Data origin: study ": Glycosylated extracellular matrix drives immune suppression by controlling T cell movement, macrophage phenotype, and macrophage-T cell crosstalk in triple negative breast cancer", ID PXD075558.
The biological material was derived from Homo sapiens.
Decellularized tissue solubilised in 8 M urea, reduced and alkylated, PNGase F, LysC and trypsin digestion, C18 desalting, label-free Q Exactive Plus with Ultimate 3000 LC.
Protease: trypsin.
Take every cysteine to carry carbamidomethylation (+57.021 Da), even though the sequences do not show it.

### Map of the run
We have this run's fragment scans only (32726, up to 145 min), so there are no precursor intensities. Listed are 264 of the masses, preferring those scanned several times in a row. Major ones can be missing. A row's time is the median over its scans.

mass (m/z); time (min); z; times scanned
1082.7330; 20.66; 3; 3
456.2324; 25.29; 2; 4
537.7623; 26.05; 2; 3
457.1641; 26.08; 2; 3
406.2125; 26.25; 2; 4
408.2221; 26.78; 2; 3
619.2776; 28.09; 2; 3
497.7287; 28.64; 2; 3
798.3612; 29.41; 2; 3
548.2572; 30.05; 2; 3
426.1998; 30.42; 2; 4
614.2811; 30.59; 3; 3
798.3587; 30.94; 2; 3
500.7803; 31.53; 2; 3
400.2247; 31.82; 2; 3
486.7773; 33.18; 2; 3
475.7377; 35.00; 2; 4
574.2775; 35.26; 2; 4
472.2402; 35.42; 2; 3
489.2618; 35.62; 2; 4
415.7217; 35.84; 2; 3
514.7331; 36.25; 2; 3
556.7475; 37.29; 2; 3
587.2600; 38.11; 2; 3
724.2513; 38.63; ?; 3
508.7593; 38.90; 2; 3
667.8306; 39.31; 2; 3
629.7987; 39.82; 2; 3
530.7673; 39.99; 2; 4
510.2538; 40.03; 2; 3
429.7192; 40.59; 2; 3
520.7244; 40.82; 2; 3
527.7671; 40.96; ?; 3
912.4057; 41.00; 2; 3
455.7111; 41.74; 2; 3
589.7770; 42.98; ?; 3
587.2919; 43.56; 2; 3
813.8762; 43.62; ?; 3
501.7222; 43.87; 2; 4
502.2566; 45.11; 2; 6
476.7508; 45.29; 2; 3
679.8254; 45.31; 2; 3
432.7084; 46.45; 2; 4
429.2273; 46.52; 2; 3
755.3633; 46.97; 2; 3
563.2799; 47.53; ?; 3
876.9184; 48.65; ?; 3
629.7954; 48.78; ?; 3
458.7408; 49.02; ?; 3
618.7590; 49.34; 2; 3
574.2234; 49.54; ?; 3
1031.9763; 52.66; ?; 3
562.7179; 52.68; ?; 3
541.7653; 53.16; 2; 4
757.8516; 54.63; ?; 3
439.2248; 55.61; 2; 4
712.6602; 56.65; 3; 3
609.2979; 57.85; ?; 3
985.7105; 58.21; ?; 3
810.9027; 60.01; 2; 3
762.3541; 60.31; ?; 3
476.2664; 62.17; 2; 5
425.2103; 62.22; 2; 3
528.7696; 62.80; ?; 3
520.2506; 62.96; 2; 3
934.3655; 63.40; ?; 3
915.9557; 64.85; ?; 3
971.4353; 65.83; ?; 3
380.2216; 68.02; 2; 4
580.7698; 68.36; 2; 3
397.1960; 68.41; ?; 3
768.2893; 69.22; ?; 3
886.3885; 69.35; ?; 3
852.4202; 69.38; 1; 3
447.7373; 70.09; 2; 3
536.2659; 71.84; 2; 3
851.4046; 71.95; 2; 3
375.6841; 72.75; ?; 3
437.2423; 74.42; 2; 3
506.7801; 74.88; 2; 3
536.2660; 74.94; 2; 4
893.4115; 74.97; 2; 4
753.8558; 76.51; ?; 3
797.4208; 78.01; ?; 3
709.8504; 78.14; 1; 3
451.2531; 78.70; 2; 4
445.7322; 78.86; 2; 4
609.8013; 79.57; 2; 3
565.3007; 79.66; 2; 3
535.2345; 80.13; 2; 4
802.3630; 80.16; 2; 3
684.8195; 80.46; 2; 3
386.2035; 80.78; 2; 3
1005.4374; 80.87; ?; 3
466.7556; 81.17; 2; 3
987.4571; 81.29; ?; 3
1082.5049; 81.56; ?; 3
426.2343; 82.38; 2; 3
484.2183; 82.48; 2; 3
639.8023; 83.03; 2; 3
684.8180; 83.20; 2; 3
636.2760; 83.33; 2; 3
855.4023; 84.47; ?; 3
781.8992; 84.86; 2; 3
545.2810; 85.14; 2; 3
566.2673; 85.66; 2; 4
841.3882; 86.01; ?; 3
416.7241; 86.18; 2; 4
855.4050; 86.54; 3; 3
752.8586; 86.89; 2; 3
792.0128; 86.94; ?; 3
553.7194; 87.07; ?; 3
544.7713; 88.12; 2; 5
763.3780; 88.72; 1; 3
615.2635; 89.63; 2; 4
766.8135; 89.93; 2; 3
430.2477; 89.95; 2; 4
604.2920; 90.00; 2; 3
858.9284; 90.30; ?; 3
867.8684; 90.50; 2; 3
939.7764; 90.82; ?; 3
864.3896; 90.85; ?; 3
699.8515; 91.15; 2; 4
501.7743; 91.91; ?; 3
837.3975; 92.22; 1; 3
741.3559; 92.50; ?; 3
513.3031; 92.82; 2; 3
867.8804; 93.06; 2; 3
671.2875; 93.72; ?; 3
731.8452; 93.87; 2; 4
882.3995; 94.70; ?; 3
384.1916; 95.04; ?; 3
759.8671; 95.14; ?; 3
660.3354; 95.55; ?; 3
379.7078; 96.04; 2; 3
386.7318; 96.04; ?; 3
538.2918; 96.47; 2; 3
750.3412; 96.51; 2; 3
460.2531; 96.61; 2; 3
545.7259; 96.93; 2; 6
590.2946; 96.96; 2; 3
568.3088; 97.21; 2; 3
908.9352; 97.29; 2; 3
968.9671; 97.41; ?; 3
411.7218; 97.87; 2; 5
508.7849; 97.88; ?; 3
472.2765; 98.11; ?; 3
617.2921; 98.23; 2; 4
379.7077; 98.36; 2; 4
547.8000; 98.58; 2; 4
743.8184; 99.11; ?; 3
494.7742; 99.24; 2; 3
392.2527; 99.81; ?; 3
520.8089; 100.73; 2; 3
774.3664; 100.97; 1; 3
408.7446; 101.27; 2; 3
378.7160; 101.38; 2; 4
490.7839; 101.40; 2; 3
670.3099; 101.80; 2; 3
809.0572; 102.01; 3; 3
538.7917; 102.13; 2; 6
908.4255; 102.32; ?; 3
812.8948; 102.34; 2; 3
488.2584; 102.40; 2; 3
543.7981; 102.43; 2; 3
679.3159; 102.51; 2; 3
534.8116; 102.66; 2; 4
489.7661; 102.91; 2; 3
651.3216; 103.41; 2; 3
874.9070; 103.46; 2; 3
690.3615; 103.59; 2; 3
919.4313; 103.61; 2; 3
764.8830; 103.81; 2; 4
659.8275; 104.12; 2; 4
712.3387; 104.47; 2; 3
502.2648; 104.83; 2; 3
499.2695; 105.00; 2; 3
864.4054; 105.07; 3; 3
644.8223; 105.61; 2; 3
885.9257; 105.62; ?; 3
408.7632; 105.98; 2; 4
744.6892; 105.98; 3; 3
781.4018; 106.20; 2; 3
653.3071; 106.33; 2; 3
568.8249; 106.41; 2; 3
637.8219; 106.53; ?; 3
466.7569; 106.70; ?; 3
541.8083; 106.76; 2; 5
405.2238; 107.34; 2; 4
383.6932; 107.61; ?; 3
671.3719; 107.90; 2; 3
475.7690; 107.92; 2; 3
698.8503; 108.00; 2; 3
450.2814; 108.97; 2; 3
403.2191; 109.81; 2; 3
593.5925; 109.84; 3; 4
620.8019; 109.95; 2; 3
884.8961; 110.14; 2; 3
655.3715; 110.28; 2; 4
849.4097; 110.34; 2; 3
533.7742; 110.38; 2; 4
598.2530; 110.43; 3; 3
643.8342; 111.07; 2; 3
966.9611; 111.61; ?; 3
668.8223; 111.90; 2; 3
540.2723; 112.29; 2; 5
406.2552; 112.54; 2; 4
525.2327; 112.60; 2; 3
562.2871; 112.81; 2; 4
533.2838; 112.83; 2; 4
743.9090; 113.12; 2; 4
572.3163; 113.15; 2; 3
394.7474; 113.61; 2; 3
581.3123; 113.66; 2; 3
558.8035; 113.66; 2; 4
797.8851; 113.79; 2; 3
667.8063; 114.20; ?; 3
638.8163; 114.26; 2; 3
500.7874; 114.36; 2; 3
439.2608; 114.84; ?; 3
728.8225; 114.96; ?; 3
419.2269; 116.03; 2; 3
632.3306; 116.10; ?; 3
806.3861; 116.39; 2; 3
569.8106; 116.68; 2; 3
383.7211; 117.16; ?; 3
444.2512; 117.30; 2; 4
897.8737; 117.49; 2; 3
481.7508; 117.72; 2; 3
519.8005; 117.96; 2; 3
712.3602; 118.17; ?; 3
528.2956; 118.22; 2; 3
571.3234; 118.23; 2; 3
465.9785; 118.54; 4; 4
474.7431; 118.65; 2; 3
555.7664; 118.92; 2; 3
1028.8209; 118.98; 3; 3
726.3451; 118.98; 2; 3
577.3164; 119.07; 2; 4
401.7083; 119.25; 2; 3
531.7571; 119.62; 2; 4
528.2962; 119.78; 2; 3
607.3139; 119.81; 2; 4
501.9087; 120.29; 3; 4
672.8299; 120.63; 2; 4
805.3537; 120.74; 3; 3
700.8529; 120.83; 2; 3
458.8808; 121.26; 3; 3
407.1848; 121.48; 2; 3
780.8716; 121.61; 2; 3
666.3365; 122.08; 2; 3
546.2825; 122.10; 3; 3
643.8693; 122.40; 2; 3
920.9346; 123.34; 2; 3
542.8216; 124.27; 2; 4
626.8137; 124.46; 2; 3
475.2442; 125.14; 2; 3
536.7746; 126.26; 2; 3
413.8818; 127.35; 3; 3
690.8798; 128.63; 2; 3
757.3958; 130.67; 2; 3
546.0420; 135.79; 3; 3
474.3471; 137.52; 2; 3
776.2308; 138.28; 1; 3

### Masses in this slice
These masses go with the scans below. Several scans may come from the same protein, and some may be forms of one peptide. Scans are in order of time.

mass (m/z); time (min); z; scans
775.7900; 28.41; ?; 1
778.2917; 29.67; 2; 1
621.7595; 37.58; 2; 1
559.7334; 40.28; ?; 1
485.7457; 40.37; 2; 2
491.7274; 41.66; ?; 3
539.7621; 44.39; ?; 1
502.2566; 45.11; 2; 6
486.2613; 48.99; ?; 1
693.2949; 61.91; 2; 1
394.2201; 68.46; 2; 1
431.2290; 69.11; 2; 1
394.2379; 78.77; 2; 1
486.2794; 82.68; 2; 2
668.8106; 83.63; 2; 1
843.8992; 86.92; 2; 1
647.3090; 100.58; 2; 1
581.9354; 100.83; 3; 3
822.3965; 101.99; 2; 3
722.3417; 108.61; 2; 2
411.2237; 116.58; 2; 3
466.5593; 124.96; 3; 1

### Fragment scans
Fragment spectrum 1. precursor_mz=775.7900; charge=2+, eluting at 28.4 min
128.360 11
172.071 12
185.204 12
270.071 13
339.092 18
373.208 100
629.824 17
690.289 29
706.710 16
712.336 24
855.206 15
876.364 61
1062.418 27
Ions assigned: b2 (172.07), b3-NH3 (270.07), y3 (373.21), y6 (690.29), y8 (876.36), y10 (1062.42)
Leading candidate: GNDSDGEGESDDPEK
Probability: 90%
From: Vacuolar protein sorting-associated protein 4B (VPS4B, O75351)

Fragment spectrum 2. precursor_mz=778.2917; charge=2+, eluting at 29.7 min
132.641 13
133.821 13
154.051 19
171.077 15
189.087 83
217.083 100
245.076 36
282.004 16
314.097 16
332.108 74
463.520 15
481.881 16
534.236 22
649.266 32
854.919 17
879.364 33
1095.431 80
Ions assigned: a2 (189.09), b2 (217.08), internal-ED (245.08), b3-H2O (314.10), b3 (332.11), y4 (534.24), y5 (649.27), y7 (879.36), y9 (1095.43)
Leading candidate: SEDESETEDEEEK
Probability: 99%
From: DNA replication licensing factor MCM3 (MCM3, P25205)

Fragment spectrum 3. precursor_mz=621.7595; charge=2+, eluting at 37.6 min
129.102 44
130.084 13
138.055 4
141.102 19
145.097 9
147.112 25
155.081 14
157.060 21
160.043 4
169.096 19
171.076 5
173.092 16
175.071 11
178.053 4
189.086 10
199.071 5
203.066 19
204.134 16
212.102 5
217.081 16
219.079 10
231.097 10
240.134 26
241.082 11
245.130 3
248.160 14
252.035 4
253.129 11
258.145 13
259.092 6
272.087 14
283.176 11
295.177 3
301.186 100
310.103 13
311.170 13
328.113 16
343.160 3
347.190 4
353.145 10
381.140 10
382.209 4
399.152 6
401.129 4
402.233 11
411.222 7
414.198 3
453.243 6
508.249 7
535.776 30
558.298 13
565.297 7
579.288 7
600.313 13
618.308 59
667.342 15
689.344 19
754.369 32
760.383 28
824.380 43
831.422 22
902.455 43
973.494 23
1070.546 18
Ions assigned: y1-H2O (129.10), y1-NH3 (130.08), y1 (147.11), a2 (175.07), b2 (203.07), y2 (204.13), b3-H2O (272.09), y3-H2O (283.18), y3 (301.19), b4-H2O (401.13), y4 (402.23), y5 (565.30), y8 (824.38)
Leading candidate: SDSEGSDYTPGK
Probability: 99%
From: Chromodomain-helicase-DNA-binding protein 4 (CHD4, Q14839)

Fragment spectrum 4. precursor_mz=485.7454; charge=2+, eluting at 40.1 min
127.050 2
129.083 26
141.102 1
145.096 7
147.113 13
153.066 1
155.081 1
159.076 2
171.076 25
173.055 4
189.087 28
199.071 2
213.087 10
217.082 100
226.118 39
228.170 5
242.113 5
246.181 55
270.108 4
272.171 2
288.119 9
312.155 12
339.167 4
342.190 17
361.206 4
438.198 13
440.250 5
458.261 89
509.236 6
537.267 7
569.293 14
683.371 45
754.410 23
Ions assigned: y1 (147.11), a2 (189.09), b2-H2O (199.07), internal-PD (213.09), b2 (217.08), internal-PQ (226.12), y2-H2O (228.17), y2 (246.18), b3-H2O (270.11), b3 (288.12), internal-PDV (312.16), y6 2+ (342.19), y3 (361.21), internal-PQPD (438.20), y4-H2O (440.25), y4 (458.26), internal-PQPDV (537.27), y5-NH3 (569.29), y6 (683.37), y7 (754.41)
Leading candidate: TDAPQPDVK
Probability: 99%
From: Calnexin (CANX, P27824)

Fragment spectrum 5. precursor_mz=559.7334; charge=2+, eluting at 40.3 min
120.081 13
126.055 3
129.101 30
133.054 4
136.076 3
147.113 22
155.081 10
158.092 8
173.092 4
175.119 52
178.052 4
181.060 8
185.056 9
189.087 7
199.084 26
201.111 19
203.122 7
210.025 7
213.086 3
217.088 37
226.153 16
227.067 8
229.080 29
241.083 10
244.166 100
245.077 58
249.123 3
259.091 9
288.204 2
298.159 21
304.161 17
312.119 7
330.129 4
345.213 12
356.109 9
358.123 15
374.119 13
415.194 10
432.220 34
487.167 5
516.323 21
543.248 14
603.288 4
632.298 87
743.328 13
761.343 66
Ions assigned: y1-NH3 (158.09), y1 (175.12), internal-DE-H2O (227.07), b2 (229.08), internal-EE-H2O (241.08), internal-DE (245.08), internal-EE (259.09), y2 (304.16), a3 (330.13), internal-DEE-H2O (356.11), b3 (358.12), internal-DEE (374.12), y3-NH3 (415.19), y3 (432.22), b4 (487.17), y4-H2O (543.25), y5 (632.30), y6-H2O (743.33), y6 (761.34)
Leading candidate: [Acetyl]-ADEEAEQER
Probability: 99%
From: Zinc finger protein 292 (ZNF292, O60281)

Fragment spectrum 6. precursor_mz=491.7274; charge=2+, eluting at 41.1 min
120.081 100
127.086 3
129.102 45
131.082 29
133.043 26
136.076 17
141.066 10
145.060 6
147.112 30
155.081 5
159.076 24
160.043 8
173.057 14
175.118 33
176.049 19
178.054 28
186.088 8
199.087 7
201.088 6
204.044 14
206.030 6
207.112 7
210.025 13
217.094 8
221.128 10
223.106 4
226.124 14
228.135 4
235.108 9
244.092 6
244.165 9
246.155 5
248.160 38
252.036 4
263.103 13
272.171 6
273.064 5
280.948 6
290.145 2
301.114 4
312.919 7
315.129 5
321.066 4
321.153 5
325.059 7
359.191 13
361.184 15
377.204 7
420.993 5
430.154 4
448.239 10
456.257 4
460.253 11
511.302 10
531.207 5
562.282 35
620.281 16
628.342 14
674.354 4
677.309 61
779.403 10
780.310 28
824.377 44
Ions assigned: imm F (120.08), y1-H2O (129.10), a2 (131.08), b2-H2O (141.07), y1 (147.11), b2 (159.08), internal-NA (186.09), internal-AE (201.09), internal-FD-CO (235.11), y2 (248.16), internal-FD (263.10), internal-DNA (301.11), internal-NAE (315.13), y3-H2O (359.19), y3 (377.20), internal-DNAE (430.15), y4 (448.24), y5 (562.28), y6 (677.31), y7 (824.38)
Leading candidate: GTFDNAETK
Probability: 99%
From: Cytoplasmic dynein 1 heavy chain 1 (DYNC1H1, Q14204)

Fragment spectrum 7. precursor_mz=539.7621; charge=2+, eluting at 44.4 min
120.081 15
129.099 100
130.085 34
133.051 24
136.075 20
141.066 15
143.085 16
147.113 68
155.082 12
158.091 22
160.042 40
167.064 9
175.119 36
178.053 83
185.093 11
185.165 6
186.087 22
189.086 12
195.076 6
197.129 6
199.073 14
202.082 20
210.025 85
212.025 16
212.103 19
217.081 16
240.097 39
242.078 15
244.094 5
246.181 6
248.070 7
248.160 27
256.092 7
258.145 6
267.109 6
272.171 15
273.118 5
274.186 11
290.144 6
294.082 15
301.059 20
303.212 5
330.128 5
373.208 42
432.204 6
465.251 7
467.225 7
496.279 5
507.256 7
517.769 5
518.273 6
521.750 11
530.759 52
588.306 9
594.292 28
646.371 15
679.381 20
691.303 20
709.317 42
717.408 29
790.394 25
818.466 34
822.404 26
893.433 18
Ions assigned: y1-NH3 (130.09), y1 (147.11), b2-NH3 (240.10), y2 (248.16), b4-H2O (467.23), y4 (507.26), precursor-H2O 2+ (530.76), y5 (594.29), y6-H2O (691.30), y6 (709.32), y7 (822.40)
Leading candidate: QQLDSCVTK
Probability: 99%
From: Protein FAM136A (FAM136A, Q96C01)

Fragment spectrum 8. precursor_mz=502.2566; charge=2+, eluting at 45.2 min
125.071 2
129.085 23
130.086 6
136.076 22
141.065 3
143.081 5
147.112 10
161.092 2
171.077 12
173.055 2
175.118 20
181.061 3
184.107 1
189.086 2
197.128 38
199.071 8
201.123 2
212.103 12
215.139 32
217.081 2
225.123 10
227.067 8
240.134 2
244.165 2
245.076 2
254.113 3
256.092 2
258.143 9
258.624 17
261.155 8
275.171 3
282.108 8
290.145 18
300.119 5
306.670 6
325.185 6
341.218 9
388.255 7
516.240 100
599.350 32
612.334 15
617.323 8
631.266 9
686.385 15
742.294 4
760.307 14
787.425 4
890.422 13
Ions assigned: y1-NH3 (130.09), y1 (147.11), a2 (189.09), b2-H2O (199.07), b2 (217.08), y2-NH3 (258.14), y2 (275.17), b3-H2O (300.12), y3 (388.26), y5 (599.35), y6 (686.39), y7 (787.43)
Leading candidate: [Acetyl]-SSTSPNLQK
Probability: 99%
From: Vacuolar protein sorting-associated protein 4B (VPS4B, O75351)

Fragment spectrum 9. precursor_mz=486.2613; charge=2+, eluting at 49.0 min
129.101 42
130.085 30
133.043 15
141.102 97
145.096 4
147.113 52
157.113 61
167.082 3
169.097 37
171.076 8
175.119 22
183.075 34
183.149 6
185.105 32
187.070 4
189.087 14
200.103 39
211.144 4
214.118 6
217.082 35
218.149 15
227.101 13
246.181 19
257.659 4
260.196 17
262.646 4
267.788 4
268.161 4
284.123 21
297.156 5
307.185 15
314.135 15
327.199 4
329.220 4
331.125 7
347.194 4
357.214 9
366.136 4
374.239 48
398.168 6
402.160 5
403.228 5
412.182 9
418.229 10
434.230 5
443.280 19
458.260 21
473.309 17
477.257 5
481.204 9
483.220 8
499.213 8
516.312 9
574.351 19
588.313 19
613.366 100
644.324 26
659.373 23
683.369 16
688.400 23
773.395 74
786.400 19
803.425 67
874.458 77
Ions assigned: y1-H2O (129.10), y1-NH3 (130.09), y1 (147.11), b2 (187.07), y2 (260.20), b3 (284.12), y3-H2O (357.21), b4 (398.17), precursor-H2O 2+ (477.26), y5 (574.35), y6 (688.40)
Leading candidate: ADPNKADLK
Probability: 70%
Not ruled out: PADVNLSQK, probability 5%
More than one peptide fits the precursor and some of the fragments.
From: HHIP-like protein 2 (HHIPL2, Q6UWX4), if the peptide is right

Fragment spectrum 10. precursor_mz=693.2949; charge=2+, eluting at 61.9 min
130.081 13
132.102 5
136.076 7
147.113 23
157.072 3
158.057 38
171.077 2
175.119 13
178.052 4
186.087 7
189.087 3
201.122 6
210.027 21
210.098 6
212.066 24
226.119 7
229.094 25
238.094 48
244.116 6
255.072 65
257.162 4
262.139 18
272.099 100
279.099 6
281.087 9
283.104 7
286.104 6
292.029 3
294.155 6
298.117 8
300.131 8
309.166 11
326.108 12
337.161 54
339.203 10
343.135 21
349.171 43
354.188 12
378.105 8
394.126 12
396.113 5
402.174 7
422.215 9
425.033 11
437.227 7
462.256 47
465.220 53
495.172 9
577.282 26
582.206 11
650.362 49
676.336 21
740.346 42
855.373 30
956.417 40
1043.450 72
Ions assigned: imm Y (136.08), y1 (147.11), b1 (158.06), internal-ST-H2O (171.08), internal-NA (186.09), internal-ST (189.09), internal-LS (201.12), b2-NH3 (255.07), y2 (262.14), b2 (272.10), internal-DY (279.10), b3-NH3 (326.11), b3 (343.14), y3 (349.17), internal-DYD (394.13), y4 (462.26), internal-TDYD (495.17), y5 (577.28), y6 (740.35), y7 (855.37), y8 (956.42), y9 (1043.45)
Leading candidate: [Carbamyl]-NNASTDYDLSDK
Probability: 85%
From: Large ribosomal subunit protein uL3 (RPL3, P39023)

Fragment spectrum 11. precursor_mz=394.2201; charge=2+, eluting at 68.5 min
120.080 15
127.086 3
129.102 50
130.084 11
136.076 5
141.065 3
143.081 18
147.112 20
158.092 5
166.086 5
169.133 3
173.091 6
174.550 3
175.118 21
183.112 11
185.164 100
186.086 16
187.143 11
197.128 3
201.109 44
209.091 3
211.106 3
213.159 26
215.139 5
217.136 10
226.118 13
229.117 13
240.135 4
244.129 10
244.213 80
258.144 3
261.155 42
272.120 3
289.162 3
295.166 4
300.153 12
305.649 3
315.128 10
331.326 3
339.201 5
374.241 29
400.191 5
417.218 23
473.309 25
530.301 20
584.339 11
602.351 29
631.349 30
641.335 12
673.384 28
Ions assigned: y1-H2O (129.10), y1-NH3 (130.08), y1 (147.11), a2 (158.09), b2 (186.09), y2-NH3 (244.13), y2 (261.16), internal-AEV (300.15), b3 (315.13), y3 (374.24), y4 (473.31), y5-H2O (584.34), y5 (602.35), y6 (673.38)
Leading candidate: [Carbamyl]-AAEVLNK
Probability: 85%
From: Heterogeneous nuclear ribonucleoprotein M (HNRNPM, P52272)

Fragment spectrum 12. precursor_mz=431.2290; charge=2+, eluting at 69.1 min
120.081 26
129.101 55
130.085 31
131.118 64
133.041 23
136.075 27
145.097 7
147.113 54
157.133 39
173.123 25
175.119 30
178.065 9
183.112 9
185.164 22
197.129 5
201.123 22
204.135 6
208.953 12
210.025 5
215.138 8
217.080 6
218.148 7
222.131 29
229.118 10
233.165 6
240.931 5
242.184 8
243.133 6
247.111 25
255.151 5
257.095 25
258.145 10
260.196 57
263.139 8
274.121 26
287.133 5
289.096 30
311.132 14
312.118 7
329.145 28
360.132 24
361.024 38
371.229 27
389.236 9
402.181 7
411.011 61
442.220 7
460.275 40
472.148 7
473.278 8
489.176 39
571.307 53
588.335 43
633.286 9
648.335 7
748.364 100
Ions assigned: y1-H2O (129.10), y1-NH3 (130.09), imm C(cam) (133.04), y1 (147.11), y4-NH3 2+ (222.13), y2-H2O (242.18), y2 (260.20), b2 (274.12), internal-QAE-H2O (311.13), internal-QAE (329.15), internal-CQA (360.13), y3-H2O (371.23), y3 (389.24), b3 (402.18), y4 (460.28), internal-CQAE (489.18), y5-NH3 (571.31), y5 (588.34), y6 (748.36)
Leading candidate: LCQAELK
Probability: 99%
From: Protein S100-A3 (S100A3, P33764)

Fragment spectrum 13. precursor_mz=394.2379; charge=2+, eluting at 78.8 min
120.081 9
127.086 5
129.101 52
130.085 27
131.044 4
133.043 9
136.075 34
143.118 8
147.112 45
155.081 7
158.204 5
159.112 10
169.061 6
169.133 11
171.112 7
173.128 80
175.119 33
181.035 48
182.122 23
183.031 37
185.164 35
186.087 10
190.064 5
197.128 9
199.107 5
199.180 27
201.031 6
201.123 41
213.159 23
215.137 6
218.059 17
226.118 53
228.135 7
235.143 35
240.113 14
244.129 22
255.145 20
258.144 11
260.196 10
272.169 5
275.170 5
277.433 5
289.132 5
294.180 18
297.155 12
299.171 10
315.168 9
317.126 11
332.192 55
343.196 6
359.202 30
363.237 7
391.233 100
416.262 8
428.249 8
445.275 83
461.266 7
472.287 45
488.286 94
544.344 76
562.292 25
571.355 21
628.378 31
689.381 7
Ions assigned: y1-H2O (129.10), y1-NH3 (130.09), b1 (131.04), y1 (147.11), b2-H2O (226.12), b2 (244.13), y2-NH3 (258.14), y2 (275.17), internal-LGQ (299.17), y3-NH3 (315.17), y3 (332.19), b3 (343.20), y4-NH3 (428.25), y4 (445.28), y5 (544.34)
Leading candidate: [Carbamyl]-SLVLGQK
Probability: 90%
From: Core histone macro-H2A.2 (MACROH2A2, Q9P0M6)

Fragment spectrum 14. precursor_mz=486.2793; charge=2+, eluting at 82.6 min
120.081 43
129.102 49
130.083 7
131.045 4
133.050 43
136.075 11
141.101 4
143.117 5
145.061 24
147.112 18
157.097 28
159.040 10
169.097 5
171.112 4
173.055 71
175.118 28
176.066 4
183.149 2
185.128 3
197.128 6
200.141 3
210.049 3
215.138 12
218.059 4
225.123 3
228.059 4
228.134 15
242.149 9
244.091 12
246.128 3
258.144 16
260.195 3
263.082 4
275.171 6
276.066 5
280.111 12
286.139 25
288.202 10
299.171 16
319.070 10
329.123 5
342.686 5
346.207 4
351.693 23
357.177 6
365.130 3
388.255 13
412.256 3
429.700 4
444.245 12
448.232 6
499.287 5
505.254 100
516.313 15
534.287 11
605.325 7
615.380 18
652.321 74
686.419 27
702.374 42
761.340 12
Ions assigned: y1-H2O (129.10), a1 (145.06), y1 (147.11), b1 (173.06), a2 (258.14), y2 (275.17), b2 (286.14), internal-AVQ (299.17), b3 (357.18), y3 (388.26), internal-LAVQ (412.26), y4-NH3 (499.29), y4 (516.31), y5 (615.38), y6 (686.42)
Leading candidate: [Carbamyl]-ELAVQIQK
Probability: 90%
From: Eukaryotic initiation factor 4A-III (EIF4A3, P38919)

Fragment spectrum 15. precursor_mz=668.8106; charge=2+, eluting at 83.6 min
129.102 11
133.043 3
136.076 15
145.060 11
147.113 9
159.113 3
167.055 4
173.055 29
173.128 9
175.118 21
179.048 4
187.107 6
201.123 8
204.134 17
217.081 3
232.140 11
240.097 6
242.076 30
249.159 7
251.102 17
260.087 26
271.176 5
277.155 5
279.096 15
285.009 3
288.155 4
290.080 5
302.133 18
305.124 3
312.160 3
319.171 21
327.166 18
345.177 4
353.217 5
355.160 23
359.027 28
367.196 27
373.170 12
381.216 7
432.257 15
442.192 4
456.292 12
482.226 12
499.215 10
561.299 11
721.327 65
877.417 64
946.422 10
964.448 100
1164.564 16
Ions assigned: imm C(cam) (133.04), a1 (145.06), b1 (173.06), internal-SL-CO (173.13), y1 (175.12), internal-SL (201.12), y2 (232.14), b2-H2O (242.08), b2 (260.09), internal-SLS (288.16), internal-CE (290.08), y3 (319.17), a3 (345.18), b3-H2O (355.16), b3 (373.17), y4 (432.26), b4-H2O (442.19), b5-H2O (499.22), y5 (561.30), y6 (721.33), y8 (877.42), y9 (964.45), y11 (1164.56)
Leading candidate: [Carbamyl]-ESLSGVCEISGR
Probability: 90%
From: Defensin alpha 5 (DEFA5, Q01523)

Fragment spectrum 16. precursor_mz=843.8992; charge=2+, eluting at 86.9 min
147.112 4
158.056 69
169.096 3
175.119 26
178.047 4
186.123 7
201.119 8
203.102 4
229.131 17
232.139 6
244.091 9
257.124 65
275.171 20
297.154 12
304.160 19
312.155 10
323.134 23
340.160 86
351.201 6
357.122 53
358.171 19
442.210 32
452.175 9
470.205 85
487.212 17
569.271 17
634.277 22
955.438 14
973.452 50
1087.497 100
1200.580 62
Ions assigned: b1 (158.06), y1 (175.12), a2 (229.13), internal-NE (244.09), b2 (257.12), y2 (304.16), b3-H2O (340.16), b3 (358.17), b4 (487.21), y5 (634.28), y8-H2O (955.44), y8 (973.45), y9 (1087.50), y10 (1200.58)
Leading candidate: [Carbamyl]-NVTELNEPLSNEER
Probability: 90%
From: 14-3-3 protein gamma (YWHAG, P61981)

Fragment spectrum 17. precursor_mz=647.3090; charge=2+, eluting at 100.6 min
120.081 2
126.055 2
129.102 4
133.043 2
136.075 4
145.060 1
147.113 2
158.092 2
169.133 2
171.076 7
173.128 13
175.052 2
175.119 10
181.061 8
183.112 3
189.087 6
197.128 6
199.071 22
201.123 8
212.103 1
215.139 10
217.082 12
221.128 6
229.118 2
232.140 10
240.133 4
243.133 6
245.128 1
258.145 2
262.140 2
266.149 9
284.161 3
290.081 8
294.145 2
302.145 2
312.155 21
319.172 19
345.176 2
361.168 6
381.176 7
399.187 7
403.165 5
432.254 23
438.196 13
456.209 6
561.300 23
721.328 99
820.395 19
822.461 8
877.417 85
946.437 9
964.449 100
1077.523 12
Relative to scan 15, this peptide measures about 43.00 Da lighter. Recurring here: scan 15's y1, y2, y3, y4, y5, y6, y8 and y9. Moved by the same mass: that scan's b2 to 217.08.
Ions assigned: imm C(cam) (133.04), internal-SG (145.06), y1-NH3 (158.09), internal-SL-CO (173.13), y1 (175.12), internal-SL-H2O (183.11), a2 (189.09), b2-H2O (199.07), internal-SL (201.12), internal-EI-CO (215.14), b2 (217.08), y2 (232.14), internal-LSG-H2O (240.13), internal-EI (243.13), internal-LSG (258.15), internal-CE (290.08), y3-NH3 (302.15), b3-H2O (312.16), y3 (319.17), internal-SLSG (345.18), y6 2+ (361.17), b4-H2O (399.19), internal-CEI (403.17), y4 (432.25), b5-H2O (456.21), y5 (561.30), y6 (721.33), y7 (820.40), y8 (877.42), y9-H2O (946.44), y9 (964.45), y10 (1077.52)
Leading candidate: ESLSGVCEISGR
Probability: 99%
From: Defensin alpha 5 (DEFA5, Q01523)

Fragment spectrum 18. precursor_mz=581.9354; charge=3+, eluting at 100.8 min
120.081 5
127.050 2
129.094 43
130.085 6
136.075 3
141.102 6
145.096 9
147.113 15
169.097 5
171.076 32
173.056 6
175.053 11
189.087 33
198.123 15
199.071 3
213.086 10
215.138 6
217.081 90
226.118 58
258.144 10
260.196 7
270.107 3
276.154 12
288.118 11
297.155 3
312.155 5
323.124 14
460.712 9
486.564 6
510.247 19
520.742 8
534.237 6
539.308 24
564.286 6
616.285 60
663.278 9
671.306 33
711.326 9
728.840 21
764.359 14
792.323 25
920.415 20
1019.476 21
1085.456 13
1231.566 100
Relative to scan 4, the neutral mass is about 773.31 Da heavier. The peaks in common include scan 4's b2, b3 and y1. Moved by the same mass, divided by the ion's charge: that scan's y2 to 1019.48 (y8 here), y4 to 1231.57 (y10 here), y6 2+ to 728.84 (y12 2+ here).
Ions assigned: y1-NH3 (130.09), internal-AP-CO (141.10), y1 (147.11), internal-AP (169.10), a2 (189.09), internal-PQ-CO (198.12), b2-H2O (199.07), internal-PD (213.09), b2 (217.08), internal-PQ (226.12), y2-H2O (258.14), b3-H2O (270.11), y2 (276.15), b3 (288.12), internal-APQ (297.16), internal-PDV (312.16), y7 2+ (460.71), y8 2+ (510.25), y4 (534.24), y10 2+ (616.29), y5 (663.28), y11-H2O 2+ (671.31), y12 2+ (728.84), y13 2+ (764.36), y6 (792.32), y7 (920.42), y8 (1019.48), y10 (1231.57)
Leading candidate: TDAPQPDVKEEEEEK
Probability: 99%
From: Calnexin (CANX, P27824)

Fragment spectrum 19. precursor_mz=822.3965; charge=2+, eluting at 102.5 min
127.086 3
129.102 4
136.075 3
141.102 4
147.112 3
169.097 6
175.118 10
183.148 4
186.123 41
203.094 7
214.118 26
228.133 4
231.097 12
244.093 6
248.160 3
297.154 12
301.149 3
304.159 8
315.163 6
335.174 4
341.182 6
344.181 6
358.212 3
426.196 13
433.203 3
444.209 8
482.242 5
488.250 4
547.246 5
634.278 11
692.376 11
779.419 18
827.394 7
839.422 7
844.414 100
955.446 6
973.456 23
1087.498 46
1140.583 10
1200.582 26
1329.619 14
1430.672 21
Compared with scan 16, this peptide measures about 43.01 Da lighter. The peaks in common include scan 16's y1, y2, y5, y8, y9 and y10. Shifted by that mass: scan 16's b2 to 214.12, b3 to 315.16, b4 to 444.21.
Ions assigned: y1 (175.12), a2 (186.12), b2 (214.12), internal-LN (228.13), internal-TE (231.10), internal-NE (244.09), b3-H2O (297.15), y2 (304.16), b3 (315.16), internal-TEL (344.18), b4-H2O (426.20), y3 (433.20), b4 (444.21), y4 (547.25), y5 (634.28), y7-NH3 (827.39), y7 (844.41), y8-H2O (955.45), y8 (973.46), y9 (1087.50), y10 (1200.58), y11 (1329.62), y12 (1430.67)
Leading candidate: NVTELNEPLSNEER
Probability: 99%
From: 14-3-3 protein gamma (YWHAG, P61981)

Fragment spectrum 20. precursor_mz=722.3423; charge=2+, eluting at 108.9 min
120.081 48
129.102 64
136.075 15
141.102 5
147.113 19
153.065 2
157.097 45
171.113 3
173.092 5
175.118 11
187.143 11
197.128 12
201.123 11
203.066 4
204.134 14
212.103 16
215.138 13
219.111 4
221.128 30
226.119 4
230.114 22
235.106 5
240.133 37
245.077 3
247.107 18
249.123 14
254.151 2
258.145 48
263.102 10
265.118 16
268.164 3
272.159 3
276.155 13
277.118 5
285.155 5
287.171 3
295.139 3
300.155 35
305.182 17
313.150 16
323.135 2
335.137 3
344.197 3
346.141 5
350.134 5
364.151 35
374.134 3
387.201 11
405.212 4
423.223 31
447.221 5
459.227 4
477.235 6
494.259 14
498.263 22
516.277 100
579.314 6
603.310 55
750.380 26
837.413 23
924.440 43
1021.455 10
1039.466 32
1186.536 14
Ions assigned: imm F (120.08), a1 (129.10), y1 (147.11), b1 (157.10), internal-DS (203.07), y2 (204.13), internal-PN (212.10), internal-TF-CO (221.13), internal-SF (235.11), b2-H2O (240.13), internal-TF (249.12), b2 (258.15), internal-FD (263.10), y3-H2O (287.17), internal-PNT-H2O (295.14), y3 (305.18), internal-PNT (313.15), internal-TFD-H2O (346.14), internal-FDS (350.13), internal-TFD (364.15), b3-H2O (387.20), b3 (405.21), y5-H2O (498.26), y5 (516.28), y6 (603.31), y7 (750.38), y8 (837.41), y9 (924.44), y10-H2O (1021.46), y10 (1039.47), y11 (1186.54)
Leading candidate: [Carbamyl]-LTFDSSFSPNTGK
Probability: 90%
From: Non-selective voltage-gated ion channel VDAC1 (VDAC1, P21796)

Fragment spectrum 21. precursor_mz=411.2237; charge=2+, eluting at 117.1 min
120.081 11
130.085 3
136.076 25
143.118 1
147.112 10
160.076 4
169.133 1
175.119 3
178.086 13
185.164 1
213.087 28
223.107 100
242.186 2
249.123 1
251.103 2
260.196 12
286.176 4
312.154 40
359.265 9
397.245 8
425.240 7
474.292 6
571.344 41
Ions assigned: y1-NH3 (130.09), imm Y (136.08), y1 (147.11), internal-PD (213.09), a2 (223.11), y2-H2O (242.19), b2 (251.10), y2 (260.20), y5 2+ (286.18), internal-PDV (312.15), y3 (359.27), internal-PDVL (425.24), y4 (474.29), y5 (571.34)
Leading candidate: YSPDVLK
Probability: 99%
From: Proteasome adapter and scaffold protein ECM29 (ECPAS, Q5VYK3)

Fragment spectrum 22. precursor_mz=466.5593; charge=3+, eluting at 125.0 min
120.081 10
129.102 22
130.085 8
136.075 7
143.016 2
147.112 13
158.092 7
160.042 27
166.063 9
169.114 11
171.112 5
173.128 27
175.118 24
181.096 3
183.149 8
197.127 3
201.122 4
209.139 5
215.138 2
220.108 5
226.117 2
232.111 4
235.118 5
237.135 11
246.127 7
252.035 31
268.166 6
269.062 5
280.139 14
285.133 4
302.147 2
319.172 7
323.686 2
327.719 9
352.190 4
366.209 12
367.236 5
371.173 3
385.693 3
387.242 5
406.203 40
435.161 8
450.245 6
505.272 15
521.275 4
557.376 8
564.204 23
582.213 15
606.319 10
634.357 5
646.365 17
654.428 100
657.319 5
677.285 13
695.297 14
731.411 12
Ions assigned: y1-NH3 (158.09), y1 (175.12), y3-NH3 (302.15), y3 (319.17), y7 2+ (352.19), y4 (406.20), b4-H2O (435.16), y5 (505.27), b5-H2O (564.20), b5 (582.21), y6 (606.32), b6-H2O (677.29), b6 (695.30)
Leading candidate: EADHEIPTVSGSR
Probability: 99%
From: Sodium- and chloride-dependent neutral and basic amino acid transporter B(0+) (SLC6A14, Q9UN76)

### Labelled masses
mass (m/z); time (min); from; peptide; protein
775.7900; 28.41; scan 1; GNDSDGEGESDDPEK; VPS4B
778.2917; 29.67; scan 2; SEDESETEDEEEK; MCM3
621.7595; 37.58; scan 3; SDSEGSDYTPGK; CHD4
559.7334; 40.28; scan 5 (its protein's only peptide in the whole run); [Acetyl]-ADEEAEQER; ZNF292 (rests on one peptide)
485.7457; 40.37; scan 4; TDAPQPDVK; CANX
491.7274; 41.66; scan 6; GTFDNAETK; DYNC1H1
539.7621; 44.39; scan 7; QQLDSCVTK; FAM136A
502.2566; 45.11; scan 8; [Acetyl]-SSTSPNLQK; VPS4B
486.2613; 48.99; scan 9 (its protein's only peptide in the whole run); ADPNKADLK (uncertain); HHIPL2, if the peptide is right (rests on one peptide)
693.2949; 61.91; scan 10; [Carbamyl]-NNASTDYDLSDK; RPL3
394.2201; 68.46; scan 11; [Carbamyl]-AAEVLNK; HNRNPM
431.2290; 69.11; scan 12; LCQAELK; S100A3
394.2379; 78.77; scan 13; [Carbamyl]-SLVLGQK; MACROH2A2
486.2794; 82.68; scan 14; [Carbamyl]-ELAVQIQK; EIF4A3
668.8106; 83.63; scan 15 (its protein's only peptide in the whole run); [Carbamyl]-ESLSGVCEISGR; DEFA5 (rests on one peptide)
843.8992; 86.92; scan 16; [Carbamyl]-NVTELNEPLSNEER; YWHAG
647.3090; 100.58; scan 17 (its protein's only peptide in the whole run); ESLSGVCEISGR; DEFA5 (rests on one peptide)
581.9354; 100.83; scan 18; TDAPQPDVKEEEEEK; CANX
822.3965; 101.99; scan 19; NVTELNEPLSNEER; YWHAG
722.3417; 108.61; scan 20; [Carbamyl]-LTFDSSFSPNTGK; VDAC1
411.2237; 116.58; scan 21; YSPDVLK; ECPAS
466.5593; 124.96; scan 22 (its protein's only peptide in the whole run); EADHEIPTVSGSR; SLC6A14 (rests on one peptide)

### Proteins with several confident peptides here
- Scans 1 and 8: 2 peptides of Vacuolar protein sorting-associated protein 4B (VPS4B, O75351). These scans cover residues 2-10 and 99-113 of its 444 residues.
- Scans 4 and 18: 2 peptides of Calnexin (CANX, P27824). These scans cover residues 517-531 of its 592 residues.